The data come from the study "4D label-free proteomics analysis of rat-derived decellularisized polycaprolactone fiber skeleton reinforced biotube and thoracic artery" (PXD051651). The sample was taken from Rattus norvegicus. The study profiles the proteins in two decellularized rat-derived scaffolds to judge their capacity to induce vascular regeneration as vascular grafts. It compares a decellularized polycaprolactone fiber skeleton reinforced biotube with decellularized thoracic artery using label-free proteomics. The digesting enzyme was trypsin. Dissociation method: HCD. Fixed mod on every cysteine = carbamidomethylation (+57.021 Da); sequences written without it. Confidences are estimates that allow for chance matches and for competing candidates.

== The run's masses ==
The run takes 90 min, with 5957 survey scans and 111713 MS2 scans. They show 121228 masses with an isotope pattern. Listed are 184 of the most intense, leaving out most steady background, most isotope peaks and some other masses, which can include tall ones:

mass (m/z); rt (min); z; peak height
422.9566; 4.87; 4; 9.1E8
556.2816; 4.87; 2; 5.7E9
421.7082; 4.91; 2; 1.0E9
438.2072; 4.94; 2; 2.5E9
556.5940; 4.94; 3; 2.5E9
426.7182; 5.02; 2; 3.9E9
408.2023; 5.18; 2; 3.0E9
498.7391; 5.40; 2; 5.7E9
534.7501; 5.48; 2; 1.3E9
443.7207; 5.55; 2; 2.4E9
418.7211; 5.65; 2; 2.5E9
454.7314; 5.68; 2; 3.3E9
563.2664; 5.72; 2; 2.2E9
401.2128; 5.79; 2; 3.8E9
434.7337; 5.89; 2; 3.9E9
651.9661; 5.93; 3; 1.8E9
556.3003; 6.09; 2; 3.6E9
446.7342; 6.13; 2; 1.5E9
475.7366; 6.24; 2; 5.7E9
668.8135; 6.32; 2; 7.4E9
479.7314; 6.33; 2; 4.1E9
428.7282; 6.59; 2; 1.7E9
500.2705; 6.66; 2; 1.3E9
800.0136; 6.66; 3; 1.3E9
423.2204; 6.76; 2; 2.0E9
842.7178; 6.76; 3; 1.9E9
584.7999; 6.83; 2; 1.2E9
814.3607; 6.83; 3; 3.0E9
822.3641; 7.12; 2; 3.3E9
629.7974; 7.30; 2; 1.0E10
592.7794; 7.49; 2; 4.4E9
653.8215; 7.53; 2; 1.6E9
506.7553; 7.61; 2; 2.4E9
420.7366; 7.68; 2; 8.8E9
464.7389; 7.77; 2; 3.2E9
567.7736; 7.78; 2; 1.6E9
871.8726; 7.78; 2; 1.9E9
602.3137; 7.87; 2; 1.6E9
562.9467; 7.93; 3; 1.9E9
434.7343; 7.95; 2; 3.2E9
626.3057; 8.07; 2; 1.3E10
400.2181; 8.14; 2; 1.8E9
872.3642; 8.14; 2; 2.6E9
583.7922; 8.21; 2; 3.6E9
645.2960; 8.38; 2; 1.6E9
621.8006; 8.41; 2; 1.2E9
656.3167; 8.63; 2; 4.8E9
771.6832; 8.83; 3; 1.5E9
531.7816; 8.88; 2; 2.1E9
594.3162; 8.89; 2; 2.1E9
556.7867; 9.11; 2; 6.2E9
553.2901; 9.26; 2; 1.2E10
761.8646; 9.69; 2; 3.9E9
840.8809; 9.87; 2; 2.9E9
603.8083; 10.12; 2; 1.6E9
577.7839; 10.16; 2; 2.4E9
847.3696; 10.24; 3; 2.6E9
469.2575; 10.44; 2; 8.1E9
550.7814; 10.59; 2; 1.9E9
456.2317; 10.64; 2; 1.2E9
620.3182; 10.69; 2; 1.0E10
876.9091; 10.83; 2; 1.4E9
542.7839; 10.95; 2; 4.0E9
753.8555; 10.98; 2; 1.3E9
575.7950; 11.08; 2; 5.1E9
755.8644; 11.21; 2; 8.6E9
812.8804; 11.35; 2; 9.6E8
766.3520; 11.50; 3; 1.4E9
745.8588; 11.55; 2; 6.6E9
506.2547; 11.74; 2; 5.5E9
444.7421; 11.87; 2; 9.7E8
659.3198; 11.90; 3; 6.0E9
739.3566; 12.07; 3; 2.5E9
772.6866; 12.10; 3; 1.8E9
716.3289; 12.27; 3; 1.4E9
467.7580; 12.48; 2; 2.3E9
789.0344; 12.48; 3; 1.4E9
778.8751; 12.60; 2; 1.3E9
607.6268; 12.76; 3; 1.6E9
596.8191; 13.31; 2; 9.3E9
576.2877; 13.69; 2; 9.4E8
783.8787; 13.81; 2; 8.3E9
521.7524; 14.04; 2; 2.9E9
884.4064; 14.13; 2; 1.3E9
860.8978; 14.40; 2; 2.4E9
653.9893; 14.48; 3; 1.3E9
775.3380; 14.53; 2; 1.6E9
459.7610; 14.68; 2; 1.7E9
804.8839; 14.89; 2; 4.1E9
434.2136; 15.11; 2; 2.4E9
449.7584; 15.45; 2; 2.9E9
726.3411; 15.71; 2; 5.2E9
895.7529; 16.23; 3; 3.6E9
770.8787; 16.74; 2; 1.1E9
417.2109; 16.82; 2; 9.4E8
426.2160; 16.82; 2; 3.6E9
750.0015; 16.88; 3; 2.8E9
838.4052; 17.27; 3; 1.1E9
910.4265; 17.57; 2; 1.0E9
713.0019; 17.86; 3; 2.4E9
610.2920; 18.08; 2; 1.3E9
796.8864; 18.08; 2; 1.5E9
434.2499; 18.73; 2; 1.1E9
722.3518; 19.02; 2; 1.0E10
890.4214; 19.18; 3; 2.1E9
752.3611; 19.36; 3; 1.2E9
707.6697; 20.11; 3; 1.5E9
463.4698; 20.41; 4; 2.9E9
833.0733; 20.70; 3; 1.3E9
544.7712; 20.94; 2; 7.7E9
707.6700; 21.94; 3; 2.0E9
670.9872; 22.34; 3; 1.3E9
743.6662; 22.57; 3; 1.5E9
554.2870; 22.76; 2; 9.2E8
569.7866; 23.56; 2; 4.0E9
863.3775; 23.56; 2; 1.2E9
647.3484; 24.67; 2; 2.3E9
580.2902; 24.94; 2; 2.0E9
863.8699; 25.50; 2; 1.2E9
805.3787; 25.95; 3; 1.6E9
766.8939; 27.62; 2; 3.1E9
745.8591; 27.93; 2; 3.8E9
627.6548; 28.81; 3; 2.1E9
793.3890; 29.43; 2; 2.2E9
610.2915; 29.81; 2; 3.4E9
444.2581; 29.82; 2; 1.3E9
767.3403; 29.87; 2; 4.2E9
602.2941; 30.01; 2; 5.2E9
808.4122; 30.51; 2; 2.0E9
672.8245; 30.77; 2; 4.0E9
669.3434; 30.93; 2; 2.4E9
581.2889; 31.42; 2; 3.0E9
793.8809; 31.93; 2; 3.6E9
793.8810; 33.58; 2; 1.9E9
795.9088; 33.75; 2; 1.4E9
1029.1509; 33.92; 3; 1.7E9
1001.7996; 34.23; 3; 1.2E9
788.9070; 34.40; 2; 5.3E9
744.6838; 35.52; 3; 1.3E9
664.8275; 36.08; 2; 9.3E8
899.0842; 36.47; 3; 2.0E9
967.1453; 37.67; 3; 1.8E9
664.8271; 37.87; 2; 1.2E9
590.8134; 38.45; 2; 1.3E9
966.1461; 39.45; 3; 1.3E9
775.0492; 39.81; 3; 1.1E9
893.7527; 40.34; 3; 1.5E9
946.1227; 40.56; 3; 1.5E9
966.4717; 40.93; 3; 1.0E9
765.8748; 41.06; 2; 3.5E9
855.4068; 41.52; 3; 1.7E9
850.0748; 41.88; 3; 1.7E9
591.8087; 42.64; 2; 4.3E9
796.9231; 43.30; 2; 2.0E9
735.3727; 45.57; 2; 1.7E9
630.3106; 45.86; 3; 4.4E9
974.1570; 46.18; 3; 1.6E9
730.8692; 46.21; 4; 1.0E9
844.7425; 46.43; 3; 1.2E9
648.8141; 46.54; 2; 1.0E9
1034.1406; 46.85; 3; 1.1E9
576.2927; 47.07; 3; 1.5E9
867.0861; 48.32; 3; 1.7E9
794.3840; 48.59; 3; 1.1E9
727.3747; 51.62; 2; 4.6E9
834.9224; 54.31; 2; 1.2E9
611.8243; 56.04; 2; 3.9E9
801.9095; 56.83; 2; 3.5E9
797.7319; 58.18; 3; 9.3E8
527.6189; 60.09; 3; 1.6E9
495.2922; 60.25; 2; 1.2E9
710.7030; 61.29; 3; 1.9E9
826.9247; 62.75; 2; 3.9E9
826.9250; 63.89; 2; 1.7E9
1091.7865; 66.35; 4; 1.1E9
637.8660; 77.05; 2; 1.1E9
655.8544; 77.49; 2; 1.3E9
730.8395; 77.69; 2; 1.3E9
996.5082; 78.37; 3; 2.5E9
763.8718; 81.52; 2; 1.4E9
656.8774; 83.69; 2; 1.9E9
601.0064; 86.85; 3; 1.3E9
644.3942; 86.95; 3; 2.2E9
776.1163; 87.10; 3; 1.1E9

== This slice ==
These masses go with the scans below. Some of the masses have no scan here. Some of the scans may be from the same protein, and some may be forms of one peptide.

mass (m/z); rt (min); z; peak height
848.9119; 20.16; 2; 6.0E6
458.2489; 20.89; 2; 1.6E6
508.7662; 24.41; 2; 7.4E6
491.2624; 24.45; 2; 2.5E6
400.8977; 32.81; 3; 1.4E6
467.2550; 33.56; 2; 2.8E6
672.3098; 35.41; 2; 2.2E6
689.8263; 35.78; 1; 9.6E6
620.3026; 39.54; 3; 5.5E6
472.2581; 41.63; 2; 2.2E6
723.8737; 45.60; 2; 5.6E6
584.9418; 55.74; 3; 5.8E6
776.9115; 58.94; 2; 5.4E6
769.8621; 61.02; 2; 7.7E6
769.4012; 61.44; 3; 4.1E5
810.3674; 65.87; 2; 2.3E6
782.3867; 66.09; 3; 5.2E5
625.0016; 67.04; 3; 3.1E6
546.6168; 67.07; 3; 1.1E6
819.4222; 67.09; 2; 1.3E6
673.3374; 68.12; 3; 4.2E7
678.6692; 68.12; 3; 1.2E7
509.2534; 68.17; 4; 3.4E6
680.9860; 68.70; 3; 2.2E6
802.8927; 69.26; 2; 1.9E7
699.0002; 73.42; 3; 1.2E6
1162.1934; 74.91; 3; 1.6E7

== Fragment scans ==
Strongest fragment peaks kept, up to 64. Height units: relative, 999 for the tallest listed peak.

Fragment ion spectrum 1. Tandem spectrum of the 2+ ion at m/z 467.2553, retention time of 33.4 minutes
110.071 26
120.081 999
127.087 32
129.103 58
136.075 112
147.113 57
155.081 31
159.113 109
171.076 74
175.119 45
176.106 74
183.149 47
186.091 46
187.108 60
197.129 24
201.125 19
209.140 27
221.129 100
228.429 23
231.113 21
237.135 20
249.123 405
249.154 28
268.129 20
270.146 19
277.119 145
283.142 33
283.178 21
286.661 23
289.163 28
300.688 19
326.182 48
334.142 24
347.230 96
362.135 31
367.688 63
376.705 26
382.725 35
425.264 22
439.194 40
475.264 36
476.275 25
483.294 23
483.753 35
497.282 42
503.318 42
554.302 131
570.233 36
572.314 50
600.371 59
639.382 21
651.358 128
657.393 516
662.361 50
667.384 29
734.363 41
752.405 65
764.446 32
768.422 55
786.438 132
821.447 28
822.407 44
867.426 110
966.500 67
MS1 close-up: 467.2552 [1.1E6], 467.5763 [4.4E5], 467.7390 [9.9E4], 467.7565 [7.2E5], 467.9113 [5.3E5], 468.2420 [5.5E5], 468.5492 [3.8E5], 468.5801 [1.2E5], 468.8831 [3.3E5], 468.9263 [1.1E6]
Candidate sequences:
1) FEGPGVSLK (almost certain)
Source protein: AHNAK nucleoprotein (Ahnak, A0ABK0LFP9)
Ion assignments: 120.08 immonium F | 127.09 internal-GP-CO | 129.10 y1-H2O+ | 147.11 y1+ | 155.08 internal-GP | 159.11 internal-VS-CO | 187.11 internal-VS | 201.13 internal-SL | 249.12 a2+ | 277.12 b2+ | 300.69 y6++ | 334.14 b3+ | 347.23 y3+ | 503.32 y5+ | 600.37 y6+ | 639.38 y7-H2O+ | 657.39 y7+ | 768.42 y8-H2O+ | 786.44 y8+

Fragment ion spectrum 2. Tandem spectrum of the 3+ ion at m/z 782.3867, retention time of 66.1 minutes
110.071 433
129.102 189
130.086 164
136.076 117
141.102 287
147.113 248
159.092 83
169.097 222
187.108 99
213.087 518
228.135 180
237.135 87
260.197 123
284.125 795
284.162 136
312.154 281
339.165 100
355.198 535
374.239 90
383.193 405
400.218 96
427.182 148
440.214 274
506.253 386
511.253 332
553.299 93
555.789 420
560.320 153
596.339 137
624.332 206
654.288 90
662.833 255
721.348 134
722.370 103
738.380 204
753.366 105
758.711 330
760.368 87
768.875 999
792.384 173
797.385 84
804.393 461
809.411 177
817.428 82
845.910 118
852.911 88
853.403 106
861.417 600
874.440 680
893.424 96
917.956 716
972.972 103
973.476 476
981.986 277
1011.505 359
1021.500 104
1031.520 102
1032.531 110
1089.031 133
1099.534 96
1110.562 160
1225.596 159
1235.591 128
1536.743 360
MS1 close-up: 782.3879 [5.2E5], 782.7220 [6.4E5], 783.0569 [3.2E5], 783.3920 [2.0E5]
Candidate sequences:
1) APDVQLNAPDVDVHGQEWNLK (almost certain)
Source protein: AHNAK nucleoprotein (Ahnak, A0ABK0LFP9)
Ion assignments: 110.07 immonium H | 129.10 y1-H2O+ | 130.09 y1-NH3+ | 141.10 a2+ | 147.11 y1+ | 159.09 immonium W | 169.10 b2+ | 213.09 internal-PD | 228.14 internal-VQ | 237.14 internal-VH | 260.20 y2+ | 284.13 b3+ | 312.15 internal-PDV | 355.20 a4+ | 374.24 y3+ | 383.19 b4+ | 427.18 internal-PDVD | 440.21 internal-PDVQ | 506.25 y8++ | 511.25 b5+ | 553.30 internal-PDVQL | 555.79 y9++ | 560.32 y4+ | 596.34 a6+ | 624.33 b6+ | 662.83 y11++ | 721.35 b7-NH3+ | 738.38 b7+ | 758.71 y20+++ | 760.37 y13-NH3++ | 768.88 y13++ | 792.38 b8-NH3+ | 804.39 y14++ | 809.41 b8+ | 817.43 y6+ | 852.91 y15-NH3++ | 861.42 y15++ | 874.44 y7+ | 893.42 b17++ | 917.96 y16++ | 972.97 y17-H2O++ | 973.48 y17-NH3++ | 981.99 y17++ | 1011.51 y8+ | 1021.50 b10+ | 1031.52 y18++ | 1089.03 y19++ | 1110.56 y9+ | 1225.60 y10+ | 1235.59 b12+ | 1536.74 y13+

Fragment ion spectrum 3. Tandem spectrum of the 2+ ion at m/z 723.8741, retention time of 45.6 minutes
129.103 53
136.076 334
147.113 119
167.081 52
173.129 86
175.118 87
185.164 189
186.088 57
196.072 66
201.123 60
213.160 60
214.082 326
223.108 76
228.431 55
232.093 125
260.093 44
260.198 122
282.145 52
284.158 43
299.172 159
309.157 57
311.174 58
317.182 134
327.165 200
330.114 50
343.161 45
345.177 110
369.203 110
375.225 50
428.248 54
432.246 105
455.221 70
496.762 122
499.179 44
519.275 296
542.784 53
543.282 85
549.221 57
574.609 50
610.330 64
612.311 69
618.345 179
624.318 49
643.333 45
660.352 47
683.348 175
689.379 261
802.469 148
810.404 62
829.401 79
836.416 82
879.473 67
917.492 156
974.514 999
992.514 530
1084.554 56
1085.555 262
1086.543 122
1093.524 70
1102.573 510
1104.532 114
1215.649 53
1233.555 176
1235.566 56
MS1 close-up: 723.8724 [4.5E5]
Candidate sequences:
1) GSSLQGDLAVSGDIK (almost certain)
Source protein: AHNAK nucleoprotein (Ahnak, A0ABK0LFP9)
Ion assignments: 129.10 y1-H2O+ | 147.11 y1+ | 173.13 internal-SL-CO | 186.09 internal-QG | 201.12 internal-SL | 214.08 b3-H2O+ | 232.09 b3+ | 260.20 y2+ | 299.17 internal-LQG | 317.18 a4+ | 327.17 b4-H2O+ | 345.18 b4+ | 375.23 y3+ | 432.25 y4+ | 455.22 b5-H2O+ | 519.28 y5+ | 542.78 y11-H2O++ | 543.28 y11-NH3++ | 618.35 y6+ | 643.33 y13-NH3++ | 689.38 y7+ | 802.47 y8+ | 829.40 b9+ | 917.49 y9+ | 974.51 y10+ | 1084.55 y11-H2O+ | 1085.56 y11-NH3+ | 1102.57 y11+ | 1215.65 y12+

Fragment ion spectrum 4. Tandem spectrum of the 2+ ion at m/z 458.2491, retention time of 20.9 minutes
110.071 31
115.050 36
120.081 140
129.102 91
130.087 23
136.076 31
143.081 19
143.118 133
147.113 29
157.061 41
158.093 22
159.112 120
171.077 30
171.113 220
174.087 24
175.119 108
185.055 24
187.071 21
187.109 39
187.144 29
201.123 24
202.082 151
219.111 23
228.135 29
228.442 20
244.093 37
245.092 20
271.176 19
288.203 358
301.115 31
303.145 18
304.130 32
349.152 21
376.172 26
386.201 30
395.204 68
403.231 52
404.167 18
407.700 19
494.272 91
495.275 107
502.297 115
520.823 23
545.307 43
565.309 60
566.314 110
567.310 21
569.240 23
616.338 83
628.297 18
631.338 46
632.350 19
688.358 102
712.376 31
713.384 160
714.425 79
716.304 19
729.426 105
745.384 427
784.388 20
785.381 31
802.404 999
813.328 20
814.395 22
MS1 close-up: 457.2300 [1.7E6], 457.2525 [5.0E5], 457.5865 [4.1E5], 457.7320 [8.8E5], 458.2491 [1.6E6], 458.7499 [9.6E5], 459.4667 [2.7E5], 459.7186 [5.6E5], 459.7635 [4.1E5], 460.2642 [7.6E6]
Candidate sequences:
1) LGGGEVDLR (almost certain)
Source protein: AHNAK nucleoprotein (Ahnak, A0ABK0LFP9)
Ion assignments: 115.05 internal-GG | 143.12 a2+ | 158.09 y1-NH3+ | 171.11 b2+ | 175.12 y1+ | 187.07 internal-GE | 228.14 b3+ | 244.09 internal-GGE | 271.18 y2-NH3+ | 288.20 y2+ | 301.12 internal-GGGE | 386.20 y3-NH3+ | 403.23 y3+ | 502.30 y4+ | 628.30 b7+ | 631.34 y5+ | 688.36 y6+ | 745.38 y7+ | 784.39 y8-H2O+ | 785.38 y8-NH3+ | 802.40 y8+

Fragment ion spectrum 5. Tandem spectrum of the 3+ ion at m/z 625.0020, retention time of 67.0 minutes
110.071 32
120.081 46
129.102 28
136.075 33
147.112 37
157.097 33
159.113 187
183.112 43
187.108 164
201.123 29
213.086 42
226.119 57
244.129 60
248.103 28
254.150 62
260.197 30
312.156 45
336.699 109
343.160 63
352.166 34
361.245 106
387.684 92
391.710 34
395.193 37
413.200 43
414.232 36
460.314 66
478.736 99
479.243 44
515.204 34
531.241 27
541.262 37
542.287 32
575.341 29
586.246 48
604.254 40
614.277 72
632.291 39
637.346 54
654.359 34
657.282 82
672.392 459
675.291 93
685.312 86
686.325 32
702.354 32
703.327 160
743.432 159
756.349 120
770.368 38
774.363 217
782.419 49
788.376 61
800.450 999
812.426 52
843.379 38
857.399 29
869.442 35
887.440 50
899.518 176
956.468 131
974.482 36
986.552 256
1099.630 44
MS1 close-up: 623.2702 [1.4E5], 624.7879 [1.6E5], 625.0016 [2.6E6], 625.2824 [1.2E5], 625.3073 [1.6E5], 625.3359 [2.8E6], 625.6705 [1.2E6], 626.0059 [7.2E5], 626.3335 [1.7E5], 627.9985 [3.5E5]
Candidate sequences:
1) VSGTDATAALSVGAPDVTLK (almost certain)
Source protein: AHNAK nucleoprotein (Ahnak, A0ABK0LFP9)
Ion assignments: 129.10 y1-H2O+ | 147.11 y1+ | 157.10 internal-VG | 159.11 a2+ | 183.11 internal-LS-H2O | 187.11 b2+ | 201.12 internal-LS | 213.09 internal-PD | 226.12 b3-H2O+ | 244.13 b3+ | 260.20 y2+ | 312.16 internal-PDV | 336.70 y6++ | 361.25 y3+ | 413.20 internal-PDVT | 460.31 y4+ | 531.24 b6+ | 575.34 y5+ | 614.28 b7-H2O+ | 632.29 b7+ | 672.39 y6+ | 685.31 b8-H2O+ | 703.33 b8+ | 743.43 y7+ | 756.35 b9-H2O+ | 774.36 b9+ | 800.45 y8+ | 869.44 b10-H2O+ | 887.44 b10+ | 899.52 y9+ | 956.47 b11-H2O+ | 974.48 b11+ | 986.55 y10+ | 1099.63 y11+

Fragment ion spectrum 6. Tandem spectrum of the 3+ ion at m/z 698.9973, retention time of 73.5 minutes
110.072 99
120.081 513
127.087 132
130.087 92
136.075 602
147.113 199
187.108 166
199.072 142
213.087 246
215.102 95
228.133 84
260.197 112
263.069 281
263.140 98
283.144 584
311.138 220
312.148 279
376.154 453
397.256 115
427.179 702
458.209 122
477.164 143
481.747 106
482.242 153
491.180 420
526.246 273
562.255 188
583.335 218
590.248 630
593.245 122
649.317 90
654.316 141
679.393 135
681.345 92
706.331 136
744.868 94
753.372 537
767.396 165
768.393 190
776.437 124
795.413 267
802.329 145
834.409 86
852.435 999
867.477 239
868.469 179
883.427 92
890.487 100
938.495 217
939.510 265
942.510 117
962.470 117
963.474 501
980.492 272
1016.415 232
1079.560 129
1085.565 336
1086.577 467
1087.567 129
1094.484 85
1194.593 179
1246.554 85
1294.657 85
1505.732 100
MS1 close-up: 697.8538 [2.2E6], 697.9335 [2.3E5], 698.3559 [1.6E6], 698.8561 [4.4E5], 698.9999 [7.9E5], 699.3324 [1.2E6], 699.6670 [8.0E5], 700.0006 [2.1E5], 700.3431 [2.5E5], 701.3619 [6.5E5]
Candidate sequences:
1) M[Oxidation]DIDVPDVDVQGPDWHLK (almost certain)
Source protein: AHNAK nucleoprotein (Ahnak, A0ABK0LFP9)
Ion assignments: 110.07 immonium H | 130.09 y1-NH3+ | 147.11 y1+ | 187.11 internal-DV-CO | 199.07 b2-CH4SO+ | 213.09 internal-PD | 215.10 internal-DV | 228.13 internal-VQ | 260.20 y2+ | 263.07 b2+ | 376.15 b3+ | 397.26 y3+ | 427.18 b4-CH4SO+ | 481.75 y8-H2O++ | 482.24 y8-NH3++ | 491.18 b4+ | 562.26 a5+ | 583.34 y4+ | 590.25 b5+ | 753.37 y13++ | 795.41 y6+ | 802.33 b7+ | 852.44 y7+ | 963.47 y8-NH3+ | 980.49 y8+ | 1016.42 b9+ | 1079.56 y9+ | 1194.59 y10+ | 1505.73 y13+

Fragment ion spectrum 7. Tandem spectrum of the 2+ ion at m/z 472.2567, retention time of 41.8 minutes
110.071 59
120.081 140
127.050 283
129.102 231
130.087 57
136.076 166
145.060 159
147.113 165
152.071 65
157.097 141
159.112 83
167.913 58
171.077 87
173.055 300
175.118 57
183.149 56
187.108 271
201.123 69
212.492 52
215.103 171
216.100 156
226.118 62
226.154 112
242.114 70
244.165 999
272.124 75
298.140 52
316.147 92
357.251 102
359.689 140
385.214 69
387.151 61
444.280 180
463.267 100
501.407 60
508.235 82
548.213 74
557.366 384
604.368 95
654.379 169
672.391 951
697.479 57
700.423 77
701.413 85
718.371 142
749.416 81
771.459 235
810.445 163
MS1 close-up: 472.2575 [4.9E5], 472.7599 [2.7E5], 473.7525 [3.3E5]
Candidate sequences:
1) GDVDLSLPK (about even)
2) GDVDISLPK (about even)
I/L variants: identical fragment masses.
Source protein: AHNAK nucleoprotein (Ahnak, A0ABK0LFP9)
Ion assignments under the best match: 129.10 y1-H2O+ | 130.09 y1-NH3+ | 145.06 a2+ | 147.11 y1+ | 173.06 b2+ | 187.11 internal-DV-CO | 201.12 internal-LS | 215.10 internal-DV | 226.15 y2-H2O+ | 244.17 y2+ | 272.12 b3+ | 357.25 y3+ | 387.15 b4+ | 444.28 y4+ | 557.37 y5+ | 654.38 y6-H2O+ | 672.39 y6+ | 771.46 y7+

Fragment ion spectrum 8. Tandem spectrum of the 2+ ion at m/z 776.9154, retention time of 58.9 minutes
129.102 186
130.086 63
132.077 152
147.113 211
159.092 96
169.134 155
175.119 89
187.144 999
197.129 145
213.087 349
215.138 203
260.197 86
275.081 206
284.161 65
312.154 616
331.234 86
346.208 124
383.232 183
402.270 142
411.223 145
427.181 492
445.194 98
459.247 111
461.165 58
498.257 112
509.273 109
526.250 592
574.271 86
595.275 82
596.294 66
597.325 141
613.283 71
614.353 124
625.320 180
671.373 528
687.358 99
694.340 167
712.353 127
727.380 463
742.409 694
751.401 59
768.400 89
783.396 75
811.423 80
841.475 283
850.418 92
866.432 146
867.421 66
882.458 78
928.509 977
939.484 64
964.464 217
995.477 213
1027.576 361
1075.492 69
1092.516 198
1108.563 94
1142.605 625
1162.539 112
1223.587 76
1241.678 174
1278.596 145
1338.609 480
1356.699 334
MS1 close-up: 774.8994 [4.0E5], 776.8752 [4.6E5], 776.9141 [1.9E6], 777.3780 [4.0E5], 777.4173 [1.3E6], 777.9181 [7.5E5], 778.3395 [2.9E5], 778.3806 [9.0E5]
Candidate sequences:
1) VPDVDVSVAGPDAALK (almost certain)
Source protein: AHNAK nucleoprotein (Ahnak, A0ABK0LFP9)
Ion assignments: 129.10 y1-H2O+ | 130.09 y1-NH3+ | 147.11 y1+ | 169.13 a2+ | 197.13 b2+ | 213.09 internal-PD | 260.20 y2+ | 284.16 a3+ | 312.15 b3+ | 331.23 y3+ | 383.23 a4+ | 402.27 y4+ | 411.22 b4+ | 427.18 internal-PDVD | 498.26 a5+ | 526.25 b5+ | 597.33 y6-NH3+ | 613.28 internal-PDVDVS | 614.35 y6+ | 625.32 b6+ | 671.37 y7+ | 694.34 b7-H2O+ | 712.35 b7+ | 727.38 y15++ | 742.41 y8+ | 768.40 p-NH3++ | 811.42 b8+ | 841.48 y9+ | 882.46 b9+ | 928.51 y10+ | 939.48 b10+ | 1027.58 y11+ | 1142.61 y12+ | 1241.68 y13+ | 1356.70 y14+
Looks chimeric with: NCWQNYLDFHR (2+, m/z 776.83): 175.12 y1+ | 275.08 b2+ | 459.25 y3+ | 574.27 y4+ | 687.36 y5+ | 850.42 y6+ | 964.46 y7+ | 1092.52 y8+ | 1278.60 y9+

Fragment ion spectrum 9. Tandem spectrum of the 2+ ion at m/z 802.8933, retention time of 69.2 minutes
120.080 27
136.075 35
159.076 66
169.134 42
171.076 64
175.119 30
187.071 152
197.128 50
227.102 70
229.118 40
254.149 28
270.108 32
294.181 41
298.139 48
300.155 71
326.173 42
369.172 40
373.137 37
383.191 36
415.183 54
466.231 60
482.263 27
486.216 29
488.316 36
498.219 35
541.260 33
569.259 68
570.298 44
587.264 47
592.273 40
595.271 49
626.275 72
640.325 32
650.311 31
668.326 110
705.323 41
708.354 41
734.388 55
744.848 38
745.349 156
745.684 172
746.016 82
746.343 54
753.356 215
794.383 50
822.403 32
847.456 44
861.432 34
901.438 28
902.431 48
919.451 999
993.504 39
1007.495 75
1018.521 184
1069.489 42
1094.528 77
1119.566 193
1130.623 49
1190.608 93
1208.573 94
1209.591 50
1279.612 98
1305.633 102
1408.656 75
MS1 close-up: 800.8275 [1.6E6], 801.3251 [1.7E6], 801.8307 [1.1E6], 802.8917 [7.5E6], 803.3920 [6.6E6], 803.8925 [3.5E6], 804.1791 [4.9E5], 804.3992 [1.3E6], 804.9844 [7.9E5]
Candidate sequences:
1) GELDATVPNLEGDFK (almost certain)
Source protein: AHNAK nucleoprotein (Ahnak, A0ABK0LFP9)
Ion assignments: 120.08 immonium F | 159.08 a2+ | 169.13 internal-VP-CO | 187.07 b2+ | 197.13 internal-VP | 229.12 internal-LD | 294.18 y2+ | 300.16 b3+ | 415.18 b4+ | 466.23 y4+ | 486.22 b5+ | 569.26 b6-H2O+ | 587.26 b6+ | 595.27 y5+ | 626.28 internal-PNLEGD | 668.33 b7-H2O+ | 708.35 y6+ | 794.38 p-NH3++ | 822.40 y7+ | 901.44 y8-H2O+ | 902.43 y8-NH3+ | 919.45 y8+ | 1018.52 y9+ | 1119.57 y10+ | 1190.61 y11+ | 1305.63 y12+

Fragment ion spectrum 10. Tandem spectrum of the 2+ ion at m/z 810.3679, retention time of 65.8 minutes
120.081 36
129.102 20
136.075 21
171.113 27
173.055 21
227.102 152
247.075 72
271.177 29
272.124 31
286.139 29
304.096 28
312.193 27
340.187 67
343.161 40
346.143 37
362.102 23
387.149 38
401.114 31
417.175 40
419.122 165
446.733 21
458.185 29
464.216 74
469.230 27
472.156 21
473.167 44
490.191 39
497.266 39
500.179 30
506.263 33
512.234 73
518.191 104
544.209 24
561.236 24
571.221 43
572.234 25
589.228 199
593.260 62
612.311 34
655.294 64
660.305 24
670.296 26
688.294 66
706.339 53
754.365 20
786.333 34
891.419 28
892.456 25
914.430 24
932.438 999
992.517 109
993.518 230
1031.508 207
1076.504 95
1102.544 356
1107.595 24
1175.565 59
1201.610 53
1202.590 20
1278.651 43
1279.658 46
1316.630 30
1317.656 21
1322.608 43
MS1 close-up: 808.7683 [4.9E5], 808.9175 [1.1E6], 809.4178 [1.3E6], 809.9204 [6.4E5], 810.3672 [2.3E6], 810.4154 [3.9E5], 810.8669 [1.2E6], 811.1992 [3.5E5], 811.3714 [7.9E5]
Candidate sequences:
1) GDMDVAVPEIEGEMK (almost certain)
Source protein: AHNAK nucleoprotein (Ahnak, A0ABK0LFP9)
Ion assignments: 129.10 y1-H2O+ | 171.11 internal-VA | 173.06 b2+ | 227.10 internal-PE | 247.08 internal-DM | 286.14 internal-DVA | 304.10 b3+ | 340.19 internal-PEI | 346.14 internal-MDV | 362.10 internal-DMD | 401.11 b4-H2O+ | 419.12 b4+ | 464.22 y4+ | 469.23 internal-PEIE | 500.18 b5-H2O+ | 518.19 b5+ | 561.24 a6+ | 571.22 b6-H2O+ | 589.23 b6+ | 593.26 y5+ | 655.29 internal-PEIEGE | 660.31 a7+ | 688.29 b7+ | 706.34 y6+ | 914.43 y8-H2O+ | 932.44 y8+ | 1031.51 y9+ | 1102.54 y10+ | 1201.61 y11+ | 1316.63 y12+

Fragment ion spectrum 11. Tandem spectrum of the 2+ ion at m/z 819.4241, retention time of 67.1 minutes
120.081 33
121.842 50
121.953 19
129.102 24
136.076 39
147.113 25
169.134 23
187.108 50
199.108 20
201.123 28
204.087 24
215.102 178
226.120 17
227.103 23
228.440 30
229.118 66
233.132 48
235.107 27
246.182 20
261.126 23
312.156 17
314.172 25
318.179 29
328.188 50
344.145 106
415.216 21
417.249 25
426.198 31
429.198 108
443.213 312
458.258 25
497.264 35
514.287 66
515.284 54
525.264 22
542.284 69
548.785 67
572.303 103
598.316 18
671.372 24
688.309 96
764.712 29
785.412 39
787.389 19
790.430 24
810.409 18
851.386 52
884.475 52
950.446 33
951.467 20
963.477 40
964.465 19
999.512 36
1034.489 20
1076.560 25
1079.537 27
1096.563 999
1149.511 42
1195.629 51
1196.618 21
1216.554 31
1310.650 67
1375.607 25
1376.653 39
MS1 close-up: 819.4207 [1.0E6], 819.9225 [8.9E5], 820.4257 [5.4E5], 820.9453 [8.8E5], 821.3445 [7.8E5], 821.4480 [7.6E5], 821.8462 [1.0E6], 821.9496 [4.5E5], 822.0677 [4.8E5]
Candidate sequences:
1) VDIDVPDVNVGGPDVK (almost certain)
Source protein: AHNAK nucleoprotein (Ahnak, A0ABK0LFP9)
Ion assignments: 129.10 y1-H2O+ | 147.11 y1+ | 187.11 a2+ | 201.12 internal-DI-CO | 215.10 b2+ | 229.12 internal-DI | 246.18 y2+ | 312.16 internal-DVP | 328.19 b3+ | 344.15 internal-DID | 415.22 a4+ | 426.20 internal-PDVN | 443.21 b4+ | 458.26 y4+ | 497.26 y5-H2O+ | 514.29 a5+ | 515.28 y5+ | 525.26 internal-PDVNV | 542.28 b5+ | 548.79 y11++ | 572.30 y6+ | 598.32 y12++ | 671.37 y7+ | 785.41 y8+ | 810.41 p-H2O++ | 884.48 y9+ | 950.45 b9-NH3+ | 999.51 y10+ | 1079.54 y11-NH3+ | 1096.56 y11+ | 1195.63 y12+ | 1310.65 y13+

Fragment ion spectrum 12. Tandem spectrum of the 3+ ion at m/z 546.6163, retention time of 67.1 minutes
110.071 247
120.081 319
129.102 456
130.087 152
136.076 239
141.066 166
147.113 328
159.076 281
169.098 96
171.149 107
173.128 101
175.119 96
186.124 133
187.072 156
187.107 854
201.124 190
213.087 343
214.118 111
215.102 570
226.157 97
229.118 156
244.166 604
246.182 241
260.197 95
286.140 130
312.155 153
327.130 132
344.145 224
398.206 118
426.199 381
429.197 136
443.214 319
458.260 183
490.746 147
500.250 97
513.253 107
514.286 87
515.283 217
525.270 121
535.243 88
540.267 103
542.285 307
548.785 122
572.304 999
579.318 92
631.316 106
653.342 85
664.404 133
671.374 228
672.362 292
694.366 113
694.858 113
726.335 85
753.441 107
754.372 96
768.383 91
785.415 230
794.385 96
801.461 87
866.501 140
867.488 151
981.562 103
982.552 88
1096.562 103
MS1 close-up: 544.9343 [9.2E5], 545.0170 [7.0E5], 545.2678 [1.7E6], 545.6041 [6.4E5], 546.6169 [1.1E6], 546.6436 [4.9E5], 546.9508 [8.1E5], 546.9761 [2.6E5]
Same neutral mass as scan 11, in a different charge state and at about the same time. The peaks in common include that scan's y2+, y4+, y5+, y6+, y7+, y8+, y11+ and y11++.
Candidate sequences:
1) VDIDVPDVNVGGPDVK (almost certain)
Source protein: AHNAK nucleoprotein (Ahnak, A0ABK0LFP9)
Ion assignments: 129.10 y1-H2O+ | 130.09 y1-NH3+ | 147.11 y1+ | 186.12 internal-VN-CO | 187.11 a2+ | 201.12 internal-DI-CO | 213.09 internal-PD | 214.12 internal-VN | 215.10 b2+ | 229.12 internal-DI | 246.18 y2+ | 312.16 internal-DVP | 327.13 internal-GGPD | 344.15 internal-DID | 426.20 internal-PDVN | 443.21 b4+ | 458.26 y4+ | 514.29 a5+ | 515.28 y5+ | 525.27 internal-PDVNV | 540.27 y11-NH3++ | 542.29 b5+ | 548.79 y11++ | 572.30 y6+ | 671.37 y7+ | 768.38 y8-NH3+ | 785.42 y8+ | 1096.56 y11+

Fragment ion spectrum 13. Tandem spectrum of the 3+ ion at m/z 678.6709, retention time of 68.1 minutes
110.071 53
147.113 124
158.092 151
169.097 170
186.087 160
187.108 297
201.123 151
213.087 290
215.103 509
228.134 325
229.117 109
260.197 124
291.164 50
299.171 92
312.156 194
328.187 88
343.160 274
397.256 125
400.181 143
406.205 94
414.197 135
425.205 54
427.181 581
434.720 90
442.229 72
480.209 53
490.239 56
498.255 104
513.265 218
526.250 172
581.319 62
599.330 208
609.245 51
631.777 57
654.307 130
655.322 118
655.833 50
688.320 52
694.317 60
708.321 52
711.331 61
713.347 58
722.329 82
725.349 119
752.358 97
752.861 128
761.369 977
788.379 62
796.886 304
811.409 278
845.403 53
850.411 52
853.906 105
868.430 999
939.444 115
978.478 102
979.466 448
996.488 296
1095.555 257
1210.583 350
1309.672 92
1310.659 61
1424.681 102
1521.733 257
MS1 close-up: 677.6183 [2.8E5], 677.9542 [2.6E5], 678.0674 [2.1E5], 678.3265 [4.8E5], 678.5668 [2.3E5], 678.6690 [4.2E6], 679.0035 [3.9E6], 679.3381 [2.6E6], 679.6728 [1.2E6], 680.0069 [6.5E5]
Candidate sequences:
1) VDINAPDVDVQGPDW[Oxidation]HLK (highly likely)
Source protein: AHNAK nucleoprotein (Ahnak, A0ABK0LFP9)
Ion assignments: 110.07 immonium H | 147.11 y1+ | 158.09 internal-NA-CO | 169.10 internal-AP | 186.09 internal-NA | 187.11 a2+ | 201.12 internal-DI-CO | 213.09 internal-PD | 215.10 b2+ | 228.13 internal-IN | 229.12 internal-DI | 260.20 y2+ | 299.17 internal-INA | 312.16 internal-PDV | 328.19 b3+ | 343.16 internal-DIN | 397.26 y3+ | 400.18 internal-DVQG | 406.21 y6++ | 414.20 internal-DINA | 425.21 b4-NH3+ | 427.18 internal-PDVD | 434.72 y7++ | 442.23 b4+ | 490.24 y8-NH3++ | 513.27 b5+ | 526.25 internal-PDVDV | 581.32 y4-H2O+ | 599.33 y4+ | 654.31 internal-PDVDVQ | 708.32 b7-NH3+ | 725.35 b7+ | 752.36 y13-H2O++ | 752.86 y13-NH3++ | 761.37 y13++ | 788.38 y14-NH3++ | 796.89 y14++ | 811.41 y6+ | 845.40 y15-NH3++ | 853.91 y15++ | 868.43 y7+ | 939.44 b9+ | 978.48 y8-H2O+ | 979.47 y8-NH3+ | 996.49 y8+ | 1095.56 y9+ | 1210.58 y10+ | 1424.68 y12+ | 1521.73 y13+

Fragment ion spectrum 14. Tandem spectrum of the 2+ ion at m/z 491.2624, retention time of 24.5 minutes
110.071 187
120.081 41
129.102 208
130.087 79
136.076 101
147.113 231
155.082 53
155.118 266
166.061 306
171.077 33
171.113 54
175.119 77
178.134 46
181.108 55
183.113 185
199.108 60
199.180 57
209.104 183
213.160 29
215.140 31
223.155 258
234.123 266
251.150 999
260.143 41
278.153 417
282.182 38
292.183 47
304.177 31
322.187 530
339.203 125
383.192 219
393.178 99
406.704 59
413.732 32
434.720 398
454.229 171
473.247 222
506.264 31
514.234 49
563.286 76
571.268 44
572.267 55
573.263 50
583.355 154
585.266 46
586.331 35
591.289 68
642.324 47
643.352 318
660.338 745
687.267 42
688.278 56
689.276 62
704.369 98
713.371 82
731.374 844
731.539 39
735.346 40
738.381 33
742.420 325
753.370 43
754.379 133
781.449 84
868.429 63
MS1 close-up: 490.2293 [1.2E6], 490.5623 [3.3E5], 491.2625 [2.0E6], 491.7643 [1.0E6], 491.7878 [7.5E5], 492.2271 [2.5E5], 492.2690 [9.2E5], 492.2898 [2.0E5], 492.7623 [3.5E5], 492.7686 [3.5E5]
Candidate sequences:
1) LHAPGLDMK (almost certain)
Source protein: AHNAK nucleoprotein (Ahnak, A0ABK0LFP9)
Ion assignments: 110.07 immonium H | 129.10 y1-H2O+ | 130.09 y1-NH3+ | 147.11 y1+ | 155.08 internal-PG | 171.11 internal-GL | 181.11 internal-HA-CO | 209.10 internal-HA | 223.16 a2+ | 251.15 b2+ | 260.14 y2-H2O+ | 278.15 y2+ | 304.18 b3-H2O+ | 322.19 b3+ | 339.20 internal-APGL | 383.19 internal-PGLD | 393.18 y3+ | 434.72 y8++ | 506.26 y4+ | 514.23 internal-PGLDM | 563.29 y5+ | 642.32 y6-H2O+ | 660.34 y6+ | 704.37 b7+ | 713.37 y7-H2O+ | 731.37 y7+ | 868.43 y8+

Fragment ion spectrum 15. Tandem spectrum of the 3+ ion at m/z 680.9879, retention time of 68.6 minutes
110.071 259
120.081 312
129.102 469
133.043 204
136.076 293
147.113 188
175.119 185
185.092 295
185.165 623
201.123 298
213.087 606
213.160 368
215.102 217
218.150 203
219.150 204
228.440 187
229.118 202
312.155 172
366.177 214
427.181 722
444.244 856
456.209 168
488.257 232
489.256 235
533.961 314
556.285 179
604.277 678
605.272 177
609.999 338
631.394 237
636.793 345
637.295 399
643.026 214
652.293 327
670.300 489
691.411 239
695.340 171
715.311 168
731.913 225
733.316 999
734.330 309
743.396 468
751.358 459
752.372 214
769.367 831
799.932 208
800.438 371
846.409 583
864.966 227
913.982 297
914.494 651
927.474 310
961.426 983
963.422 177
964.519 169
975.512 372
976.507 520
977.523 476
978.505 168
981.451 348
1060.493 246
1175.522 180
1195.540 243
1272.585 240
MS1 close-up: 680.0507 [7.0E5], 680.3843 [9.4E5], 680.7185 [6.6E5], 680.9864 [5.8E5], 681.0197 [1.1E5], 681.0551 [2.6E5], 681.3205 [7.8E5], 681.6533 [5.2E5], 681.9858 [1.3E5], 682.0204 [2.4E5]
Candidate sequences:
1) GPSVDVDVPDVDLECPEAK (almost certain)
Source protein: AHNAK nucleoprotein (Ahnak, A0ABK0LFP9)
Ion assignments: 129.10 y1-H2O+ | 133.04 immonium C(cam) | 147.11 y1+ | 201.12 y2-NH3+ | 218.15 y2+ | 312.16 internal-DVP | 427.18 internal-DVPD | 444.24 y4+ | 456.21 b5+ | 604.28 y5+ | 636.79 y11++ | 637.30 y11++ isotope | 652.29 b7-H2O+ | 670.30 b7+ | 715.31 y6-H2O+ | 733.32 y6+ | 751.36 b8-H2O+ | 769.37 b8+ | 846.41 y7+ | 961.43 y8+ | 981.45 b10+ | 1060.49 y9+ | 1175.52 y10+ | 1195.54 b12+ | 1272.59 y11+

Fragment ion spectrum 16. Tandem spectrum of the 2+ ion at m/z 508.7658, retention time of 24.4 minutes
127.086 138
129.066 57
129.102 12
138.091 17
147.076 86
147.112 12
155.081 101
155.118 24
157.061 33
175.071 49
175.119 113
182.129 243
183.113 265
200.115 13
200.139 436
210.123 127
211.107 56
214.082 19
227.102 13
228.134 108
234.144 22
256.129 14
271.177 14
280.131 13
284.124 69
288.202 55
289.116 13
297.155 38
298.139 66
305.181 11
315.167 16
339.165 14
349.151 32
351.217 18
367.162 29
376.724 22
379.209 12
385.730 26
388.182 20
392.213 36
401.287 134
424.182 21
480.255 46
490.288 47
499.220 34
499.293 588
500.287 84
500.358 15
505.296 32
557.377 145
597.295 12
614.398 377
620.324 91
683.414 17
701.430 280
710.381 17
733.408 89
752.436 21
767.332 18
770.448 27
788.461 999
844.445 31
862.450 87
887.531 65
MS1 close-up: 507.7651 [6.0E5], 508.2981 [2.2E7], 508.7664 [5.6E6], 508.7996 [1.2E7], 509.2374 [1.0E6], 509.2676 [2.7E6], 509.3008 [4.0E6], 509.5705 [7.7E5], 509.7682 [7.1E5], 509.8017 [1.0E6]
Candidate sequences:
1) GPELDISASK (highly likely)
Source protein: AHNAK nucleoprotein (Ahnak, A0ABK0LFP9)
Ion assignments: 127.09 a2+ | 129.10 y1-H2O+ | 147.11 y1+ | 155.08 b2+ | 234.14 y2+ | 256.13 a3+ | 284.12 b3+ | 305.18 y3+ | 392.21 y4+ | 480.26 y9++ | 505.30 y5+ | 620.32 y6+ | 733.41 y7+ | 844.45 y8-H2O+ | 862.45 y8+
Looks chimeric with: QVSSGGVLLR (2+, m/z 508.30): 175.12 y1+ | 228.13 b2+ | 288.20 y2+ | 315.17 b3+ | 401.29 y3+ | 500.36 y4+ | 557.38 y5+ | 614.40 y6+ | 701.43 y7+ | 788.46 y8+ | 887.53 y9+

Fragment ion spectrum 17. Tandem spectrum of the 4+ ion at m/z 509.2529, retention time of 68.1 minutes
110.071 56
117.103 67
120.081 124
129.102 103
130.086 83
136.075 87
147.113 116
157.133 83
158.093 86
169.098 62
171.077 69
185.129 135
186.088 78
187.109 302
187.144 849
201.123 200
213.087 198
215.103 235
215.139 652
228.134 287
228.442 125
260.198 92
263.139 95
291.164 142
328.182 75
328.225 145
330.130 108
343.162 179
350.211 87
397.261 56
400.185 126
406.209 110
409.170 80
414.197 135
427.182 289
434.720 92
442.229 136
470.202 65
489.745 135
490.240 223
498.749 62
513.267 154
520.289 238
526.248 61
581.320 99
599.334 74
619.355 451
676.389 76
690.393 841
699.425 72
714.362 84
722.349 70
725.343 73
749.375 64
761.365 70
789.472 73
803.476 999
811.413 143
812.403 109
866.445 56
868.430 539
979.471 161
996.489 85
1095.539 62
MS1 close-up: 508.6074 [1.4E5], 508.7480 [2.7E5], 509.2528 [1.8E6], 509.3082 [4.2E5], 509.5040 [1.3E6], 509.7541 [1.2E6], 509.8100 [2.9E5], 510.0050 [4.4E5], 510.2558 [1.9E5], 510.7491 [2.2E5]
The same neutral mass as scan 13, in a different charge state and at about the same time. Shared peaks include scan 13's y3+, y4+, y6+, y6++, y7+, y7++, y8+ and y13++.
Candidate sequences:
1) VDINAPDVDVQGPDW[Oxidation]HLK (highly likely)
Source protein: AHNAK nucleoprotein (Ahnak, A0ABK0LFP9)
Ion assignments: 110.07 immonium H | 129.10 y1-H2O+ | 130.09 y1-NH3+ | 147.11 y1+ | 187.11 a2+ | 215.10 b2+ | 260.20 y2+ | 328.18 b3+ | 330.13 internal-DVD | 343.16 internal-DIN | 397.26 y3+ | 400.19 internal-DVQG | 406.21 y6++ | 414.20 internal-DINA | 427.18 internal-PDVD | 434.72 y7++ | 442.23 b4+ | 489.75 y8-H2O++ | 490.24 y8-NH3++ | 498.75 y8++ | 513.27 b5+ | 526.25 internal-PDVDV | 581.32 y4-H2O+ | 599.33 y4+ | 714.36 y5+ | 725.34 b7+ | 761.37 y13++ | 811.41 y6+ | 868.43 y7+ | 979.47 y8-NH3+ | 996.49 y8+

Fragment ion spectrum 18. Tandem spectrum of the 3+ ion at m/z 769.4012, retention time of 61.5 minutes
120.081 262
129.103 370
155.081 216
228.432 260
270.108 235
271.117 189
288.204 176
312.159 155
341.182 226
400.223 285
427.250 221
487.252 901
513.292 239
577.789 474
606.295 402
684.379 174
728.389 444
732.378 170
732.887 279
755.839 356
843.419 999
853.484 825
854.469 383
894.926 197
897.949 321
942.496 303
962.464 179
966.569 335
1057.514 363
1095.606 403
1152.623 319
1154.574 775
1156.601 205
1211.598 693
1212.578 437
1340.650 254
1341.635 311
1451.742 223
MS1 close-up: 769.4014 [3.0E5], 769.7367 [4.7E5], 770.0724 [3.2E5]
Candidate sequences:
1) IKGDVPSVGLEGPDVDLQGPEGK (highly likely)
Source protein: AHNAK nucleoprotein (Ahnak, A0ABK0LFP9)
Ion assignments: 129.10 y1-H2O+ | 155.08 internal-GP | 270.11 internal-GPD | 312.16 internal-DVP | 341.18 internal-PSVG | 400.22 internal-KGDV | 427.25 b9++ | 487.25 y5+ | 577.79 y11++ | 606.30 y12++ | 728.39 y7+ | 732.38 b15++ | 732.89 b15++ isotope | 843.42 y8+ | 853.48 b9+ | 942.50 y9+ | 966.57 b10+ | 1057.51 y10+ | 1095.61 b11+ | 1152.62 b12+ | 1154.57 y11+ | 1211.60 y12+ | 1340.65 y13+

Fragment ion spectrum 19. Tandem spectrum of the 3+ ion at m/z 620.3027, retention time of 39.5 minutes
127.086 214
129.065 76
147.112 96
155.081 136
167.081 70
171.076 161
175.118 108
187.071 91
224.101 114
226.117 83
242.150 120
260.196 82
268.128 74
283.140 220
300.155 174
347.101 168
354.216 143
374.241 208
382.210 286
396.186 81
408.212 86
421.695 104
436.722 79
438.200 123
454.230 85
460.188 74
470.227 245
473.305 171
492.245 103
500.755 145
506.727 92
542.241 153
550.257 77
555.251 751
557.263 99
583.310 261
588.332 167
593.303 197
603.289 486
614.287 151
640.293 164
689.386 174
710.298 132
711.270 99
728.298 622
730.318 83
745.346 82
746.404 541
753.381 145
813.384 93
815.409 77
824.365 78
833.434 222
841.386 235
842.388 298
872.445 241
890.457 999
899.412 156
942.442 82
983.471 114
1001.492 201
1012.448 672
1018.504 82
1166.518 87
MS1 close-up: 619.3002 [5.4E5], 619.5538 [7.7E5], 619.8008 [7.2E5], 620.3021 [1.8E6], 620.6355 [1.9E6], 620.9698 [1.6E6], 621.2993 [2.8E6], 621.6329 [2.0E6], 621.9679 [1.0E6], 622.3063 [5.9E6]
Candidate sequences:
1) GPQVCGELQGSGTDVNLK (almost certain)
Source protein: AHNAK nucleoprotein (Ahnak, A0ABK0LFP9)
Ion assignments: 127.09 a2+ | 147.11 y1+ | 155.08 b2+ | 187.07 internal-GE | 226.12 internal-PQ | 242.15 internal-LQ | 260.20 y2+ | 283.14 b3+ | 300.16 internal-GEL | 347.10 internal-CGE | 354.22 a4+ | 374.24 y3+ | 382.21 b4+ | 408.21 y8-H2O++ | 436.72 y9-H2O++ | 460.19 internal-CGEL | 473.31 y4+ | 500.76 y10-H2O++ | 542.24 b5+ | 588.33 y5+ | 689.39 y6+ | 710.30 b7-H2O+ | 711.27 b7-NH3+ | 728.30 b7+ | 746.40 y7+ | 824.37 b8-NH3+ | 833.43 y8+ | 841.39 b8+ | 872.45 y9-H2O+ | 890.46 y9+ | 1001.49 y10-NH3+ | 1018.50 y10+

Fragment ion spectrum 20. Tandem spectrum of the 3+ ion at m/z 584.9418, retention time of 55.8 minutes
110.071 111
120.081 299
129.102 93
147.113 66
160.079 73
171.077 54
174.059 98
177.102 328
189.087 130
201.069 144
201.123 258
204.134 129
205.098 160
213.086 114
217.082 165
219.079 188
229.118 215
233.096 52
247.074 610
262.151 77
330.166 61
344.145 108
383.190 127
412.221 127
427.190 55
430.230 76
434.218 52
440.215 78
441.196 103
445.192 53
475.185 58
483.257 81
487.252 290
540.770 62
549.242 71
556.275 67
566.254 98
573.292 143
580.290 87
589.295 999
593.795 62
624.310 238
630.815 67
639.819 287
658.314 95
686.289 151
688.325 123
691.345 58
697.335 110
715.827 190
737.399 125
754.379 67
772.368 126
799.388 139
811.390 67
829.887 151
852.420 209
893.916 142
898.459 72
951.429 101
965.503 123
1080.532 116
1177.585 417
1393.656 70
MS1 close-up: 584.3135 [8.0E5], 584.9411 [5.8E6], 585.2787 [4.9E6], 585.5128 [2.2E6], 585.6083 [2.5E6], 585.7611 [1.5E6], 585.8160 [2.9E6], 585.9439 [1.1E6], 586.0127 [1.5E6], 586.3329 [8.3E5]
Candidate sequences:
1) MDIDTPDIDIHGPEGK (almost certain)
Source protein: AHNAK nucleoprotein (Ahnak, A0ABK0LFP9)
Ion assignments: 110.07 immonium H | 129.10 y1-H2O+ | 147.11 y1+ | 189.09 internal-DT-CO | 201.12 internal-DI-CO | 204.13 y2+ | 213.09 internal-PD | 217.08 internal-DT | 219.08 a2+ | 229.12 internal-DI | 247.07 b2+ | 330.17 internal-IDT | 344.15 internal-DID | 412.22 y4-H2O+ | 430.23 y4+ | 441.20 internal-PDID | 445.19 internal-DIDT | 475.19 b4+ | 483.26 y9++ | 487.25 y5+ | 540.77 y10++ | 580.29 y11-H2O++ | 589.30 y11++ | 624.31 y6+ | 630.82 y12-H2O++ | 639.82 y12++ | 688.33 y13-H2O++ | 691.35 internal-PDIDIH | 697.34 y13++ | 737.40 y7+ | 811.39 y15++ | 852.42 y8+ | 965.50 y9+ | 1080.53 y10+ | 1177.59 y11+ | 1393.66 y13+

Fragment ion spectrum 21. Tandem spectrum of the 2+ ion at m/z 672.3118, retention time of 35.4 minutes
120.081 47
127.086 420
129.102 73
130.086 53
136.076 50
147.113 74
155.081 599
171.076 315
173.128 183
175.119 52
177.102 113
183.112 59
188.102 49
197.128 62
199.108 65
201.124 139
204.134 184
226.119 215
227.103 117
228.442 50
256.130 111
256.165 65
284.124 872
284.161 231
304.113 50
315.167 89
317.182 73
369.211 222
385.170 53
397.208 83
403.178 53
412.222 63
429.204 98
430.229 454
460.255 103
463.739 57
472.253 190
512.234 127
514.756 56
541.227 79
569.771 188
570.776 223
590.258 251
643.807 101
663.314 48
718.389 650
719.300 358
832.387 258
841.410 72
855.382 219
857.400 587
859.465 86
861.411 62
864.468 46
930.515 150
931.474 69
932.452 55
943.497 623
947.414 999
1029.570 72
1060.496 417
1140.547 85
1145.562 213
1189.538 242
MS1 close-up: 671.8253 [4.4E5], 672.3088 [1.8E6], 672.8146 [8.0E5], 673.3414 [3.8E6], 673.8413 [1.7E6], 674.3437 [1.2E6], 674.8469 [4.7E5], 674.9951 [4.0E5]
Candidate sequences:
1) GPEIDIECPEGK (almost certain)
Source protein: AHNAK nucleoprotein (Ahnak, A0ABK0LFP9)
Ion assignments: 127.09 a2+ | 129.10 y1-H2O+ | 130.09 y1-NH3+ | 147.11 y1+ | 155.08 b2+ | 199.11 internal-PE-CO | 204.13 y2+ | 227.10 internal-PE | 256.13 a3+ | 284.12 b3+ | 315.17 y3-H2O+ | 369.21 a4+ | 397.21 b4+ | 412.22 y4-H2O+ | 430.23 y4+ | 512.23 b5+ | 590.26 y5+ | 719.30 y6+ | 832.39 y7+ | 947.41 y8+ | 1060.50 y9+ | 1189.54 y10+

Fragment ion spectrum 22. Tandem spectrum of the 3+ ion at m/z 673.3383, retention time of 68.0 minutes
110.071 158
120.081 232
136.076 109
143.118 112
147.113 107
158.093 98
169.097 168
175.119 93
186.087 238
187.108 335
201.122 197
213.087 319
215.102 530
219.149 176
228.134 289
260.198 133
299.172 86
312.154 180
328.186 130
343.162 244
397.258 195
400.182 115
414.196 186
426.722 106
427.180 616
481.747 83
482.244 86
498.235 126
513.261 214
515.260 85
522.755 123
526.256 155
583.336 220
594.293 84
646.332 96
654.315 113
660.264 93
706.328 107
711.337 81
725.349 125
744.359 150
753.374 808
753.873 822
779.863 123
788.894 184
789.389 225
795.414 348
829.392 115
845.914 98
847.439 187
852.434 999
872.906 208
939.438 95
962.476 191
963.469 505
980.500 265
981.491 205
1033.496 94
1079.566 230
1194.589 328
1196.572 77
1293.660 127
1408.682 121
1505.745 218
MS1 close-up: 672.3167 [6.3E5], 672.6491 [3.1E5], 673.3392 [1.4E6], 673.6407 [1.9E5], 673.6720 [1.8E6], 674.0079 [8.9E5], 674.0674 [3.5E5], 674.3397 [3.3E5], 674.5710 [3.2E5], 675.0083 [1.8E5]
Compared with scan 17, the neutral mass is about 15.99 Da lighter. Recurring here: scan 17's b2+, b3+, b5+, b7+, y1+, y2+ and y3+. Moved by the same mass, divided by the ion's charge: scan 17's y4+ to 583.34, y6+ to 795.41, y7+ to 852.43, y7++ to 426.72, y8+ to 980.50.
Candidate sequences:
1) VDINAPDVDVQGPDWHLK (almost certain)
Source protein: AHNAK nucleoprotein (Ahnak, A0ABK0LFP9)
Ion assignments: 110.07 immonium H | 147.11 y1+ | 158.09 internal-NA-CO | 169.10 internal-AP | 186.09 internal-NA | 187.11 a2+ | 213.09 internal-PD | 215.10 b2+ | 228.13 internal-IN | 260.20 y2+ | 299.17 internal-INA | 312.15 internal-PDV | 328.19 b3+ | 343.16 internal-DIN | 397.26 y3+ | 400.18 internal-DVQG | 414.20 internal-DINA | 426.72 y7++ | 427.18 internal-PDVD | 481.75 y8-H2O++ | 482.24 y8-NH3++ | 513.26 b5+ | 583.34 y4+ | 654.32 internal-PDVDVQ | 725.35 b7+ | 744.36 y13-H2O++ | 753.37 y13++ | 753.87 y13++ isotope | 788.89 y14++ | 789.39 y14++ isotope | 795.41 y6+ | 845.91 y15++ | 852.43 y7+ | 939.44 b9+ | 962.48 y8-H2O+ | 963.47 y8-NH3+ | 980.50 y8+ | 1079.57 y9+ | 1194.59 y10+ | 1293.66 y11+ | 1408.68 y12+ | 1505.75 y13+

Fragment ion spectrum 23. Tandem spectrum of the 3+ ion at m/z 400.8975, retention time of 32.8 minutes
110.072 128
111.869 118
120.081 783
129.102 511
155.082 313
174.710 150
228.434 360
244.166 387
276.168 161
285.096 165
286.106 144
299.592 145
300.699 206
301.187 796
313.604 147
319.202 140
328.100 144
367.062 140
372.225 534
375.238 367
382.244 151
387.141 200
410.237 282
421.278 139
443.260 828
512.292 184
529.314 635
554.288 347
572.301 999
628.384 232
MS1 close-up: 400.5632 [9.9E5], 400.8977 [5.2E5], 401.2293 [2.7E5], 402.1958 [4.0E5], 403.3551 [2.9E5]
Candidate sequences:
1) FKVPGVEAAGPK at M+1 (almost certain)
Source protein: AHNAK nucleoprotein (Ahnak, A0ABK0LFP9)
Ion assignments: 120.08 immonium F | 129.10 y1-H2O+ | 155.08 internal-PG | 244.17 y2+ | 276.17 b2+ | 301.19 y3+ | 372.23 y4+ | 375.24 b3+ | 382.24 internal-KVPG | 443.26 y5+ | 512.29 b5-NH3+ | 529.31 b5+ | 554.29 y6-H2O+ | 572.30 y6+ | 628.38 b6+

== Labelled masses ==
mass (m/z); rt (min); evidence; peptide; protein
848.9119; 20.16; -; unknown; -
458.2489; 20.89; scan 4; LGGGEVDLR; Ahnak
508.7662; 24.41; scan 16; GPELDISASK; Ahnak
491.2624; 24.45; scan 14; LHAPGLDMK; Ahnak
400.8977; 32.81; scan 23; FKVPGVEAAGPK at M+1; Ahnak
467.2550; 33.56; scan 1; FEGPGVSLK; Ahnak
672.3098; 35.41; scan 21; GPEIDIECPEGK; Ahnak
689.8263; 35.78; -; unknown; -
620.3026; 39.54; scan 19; GPQVCGELQGSGTDVNLK; Ahnak
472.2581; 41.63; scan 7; GDVDLSLPK (I or L uncertain); Ahnak
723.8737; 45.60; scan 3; GSSLQGDLAVSGDIK; Ahnak
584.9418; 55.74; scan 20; MDIDTPDIDIHGPEGK; Ahnak
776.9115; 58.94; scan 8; VPDVDVSVAGPDAALK; Ahnak
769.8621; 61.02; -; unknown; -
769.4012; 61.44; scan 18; IKGDVPSVGLEGPDVDLQGPEGK; Ahnak
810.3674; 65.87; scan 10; GDMDVAVPEIEGEMK; Ahnak
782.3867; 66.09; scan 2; APDVQLNAPDVDVHGQEWNLK; Ahnak
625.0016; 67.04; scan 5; VSGTDATAALSVGAPDVTLK; Ahnak
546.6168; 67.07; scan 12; VDIDVPDVNVGGPDVK; Ahnak
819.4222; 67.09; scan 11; VDIDVPDVNVGGPDVK; Ahnak
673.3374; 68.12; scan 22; VDINAPDVDVQGPDWHLK; Ahnak
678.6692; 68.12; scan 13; VDINAPDVDVQGPDW[Oxidation]HLK; Ahnak
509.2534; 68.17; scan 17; VDINAPDVDVQGPDW[Oxidation]HLK; Ahnak
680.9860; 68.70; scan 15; GPSVDVDVPDVDLECPEAK; Ahnak
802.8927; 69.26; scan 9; GELDATVPNLEGDFK; Ahnak
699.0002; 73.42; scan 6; M[Oxidation]DIDVPDVDVQGPDWHLK; Ahnak
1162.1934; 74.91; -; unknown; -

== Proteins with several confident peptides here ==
- Scans 1, 2, 3, 4, 5, 6, 7, 8, 9, 10, 11, 12, 13, 14, 15, 16, 17, 18, 19, 20, 21, 22 and 23: 20 peptides of AHNAK nucleoprotein (Ahnak, A0ABK0LFP9). These scans cover residues 1490-1504, 1515-1532, 2028-2046, 2766-2775, 2866-2880, 2888-2908, 3019-3036, 4091-4106, 4203-4211, 4218-4229, 4288-4303, 4737-4745, 4859-4874, 4945-4956, 5010-5032, 5075-5083, 5126-5134, 5149-5183 and 5228-5245 of its 5678 residues.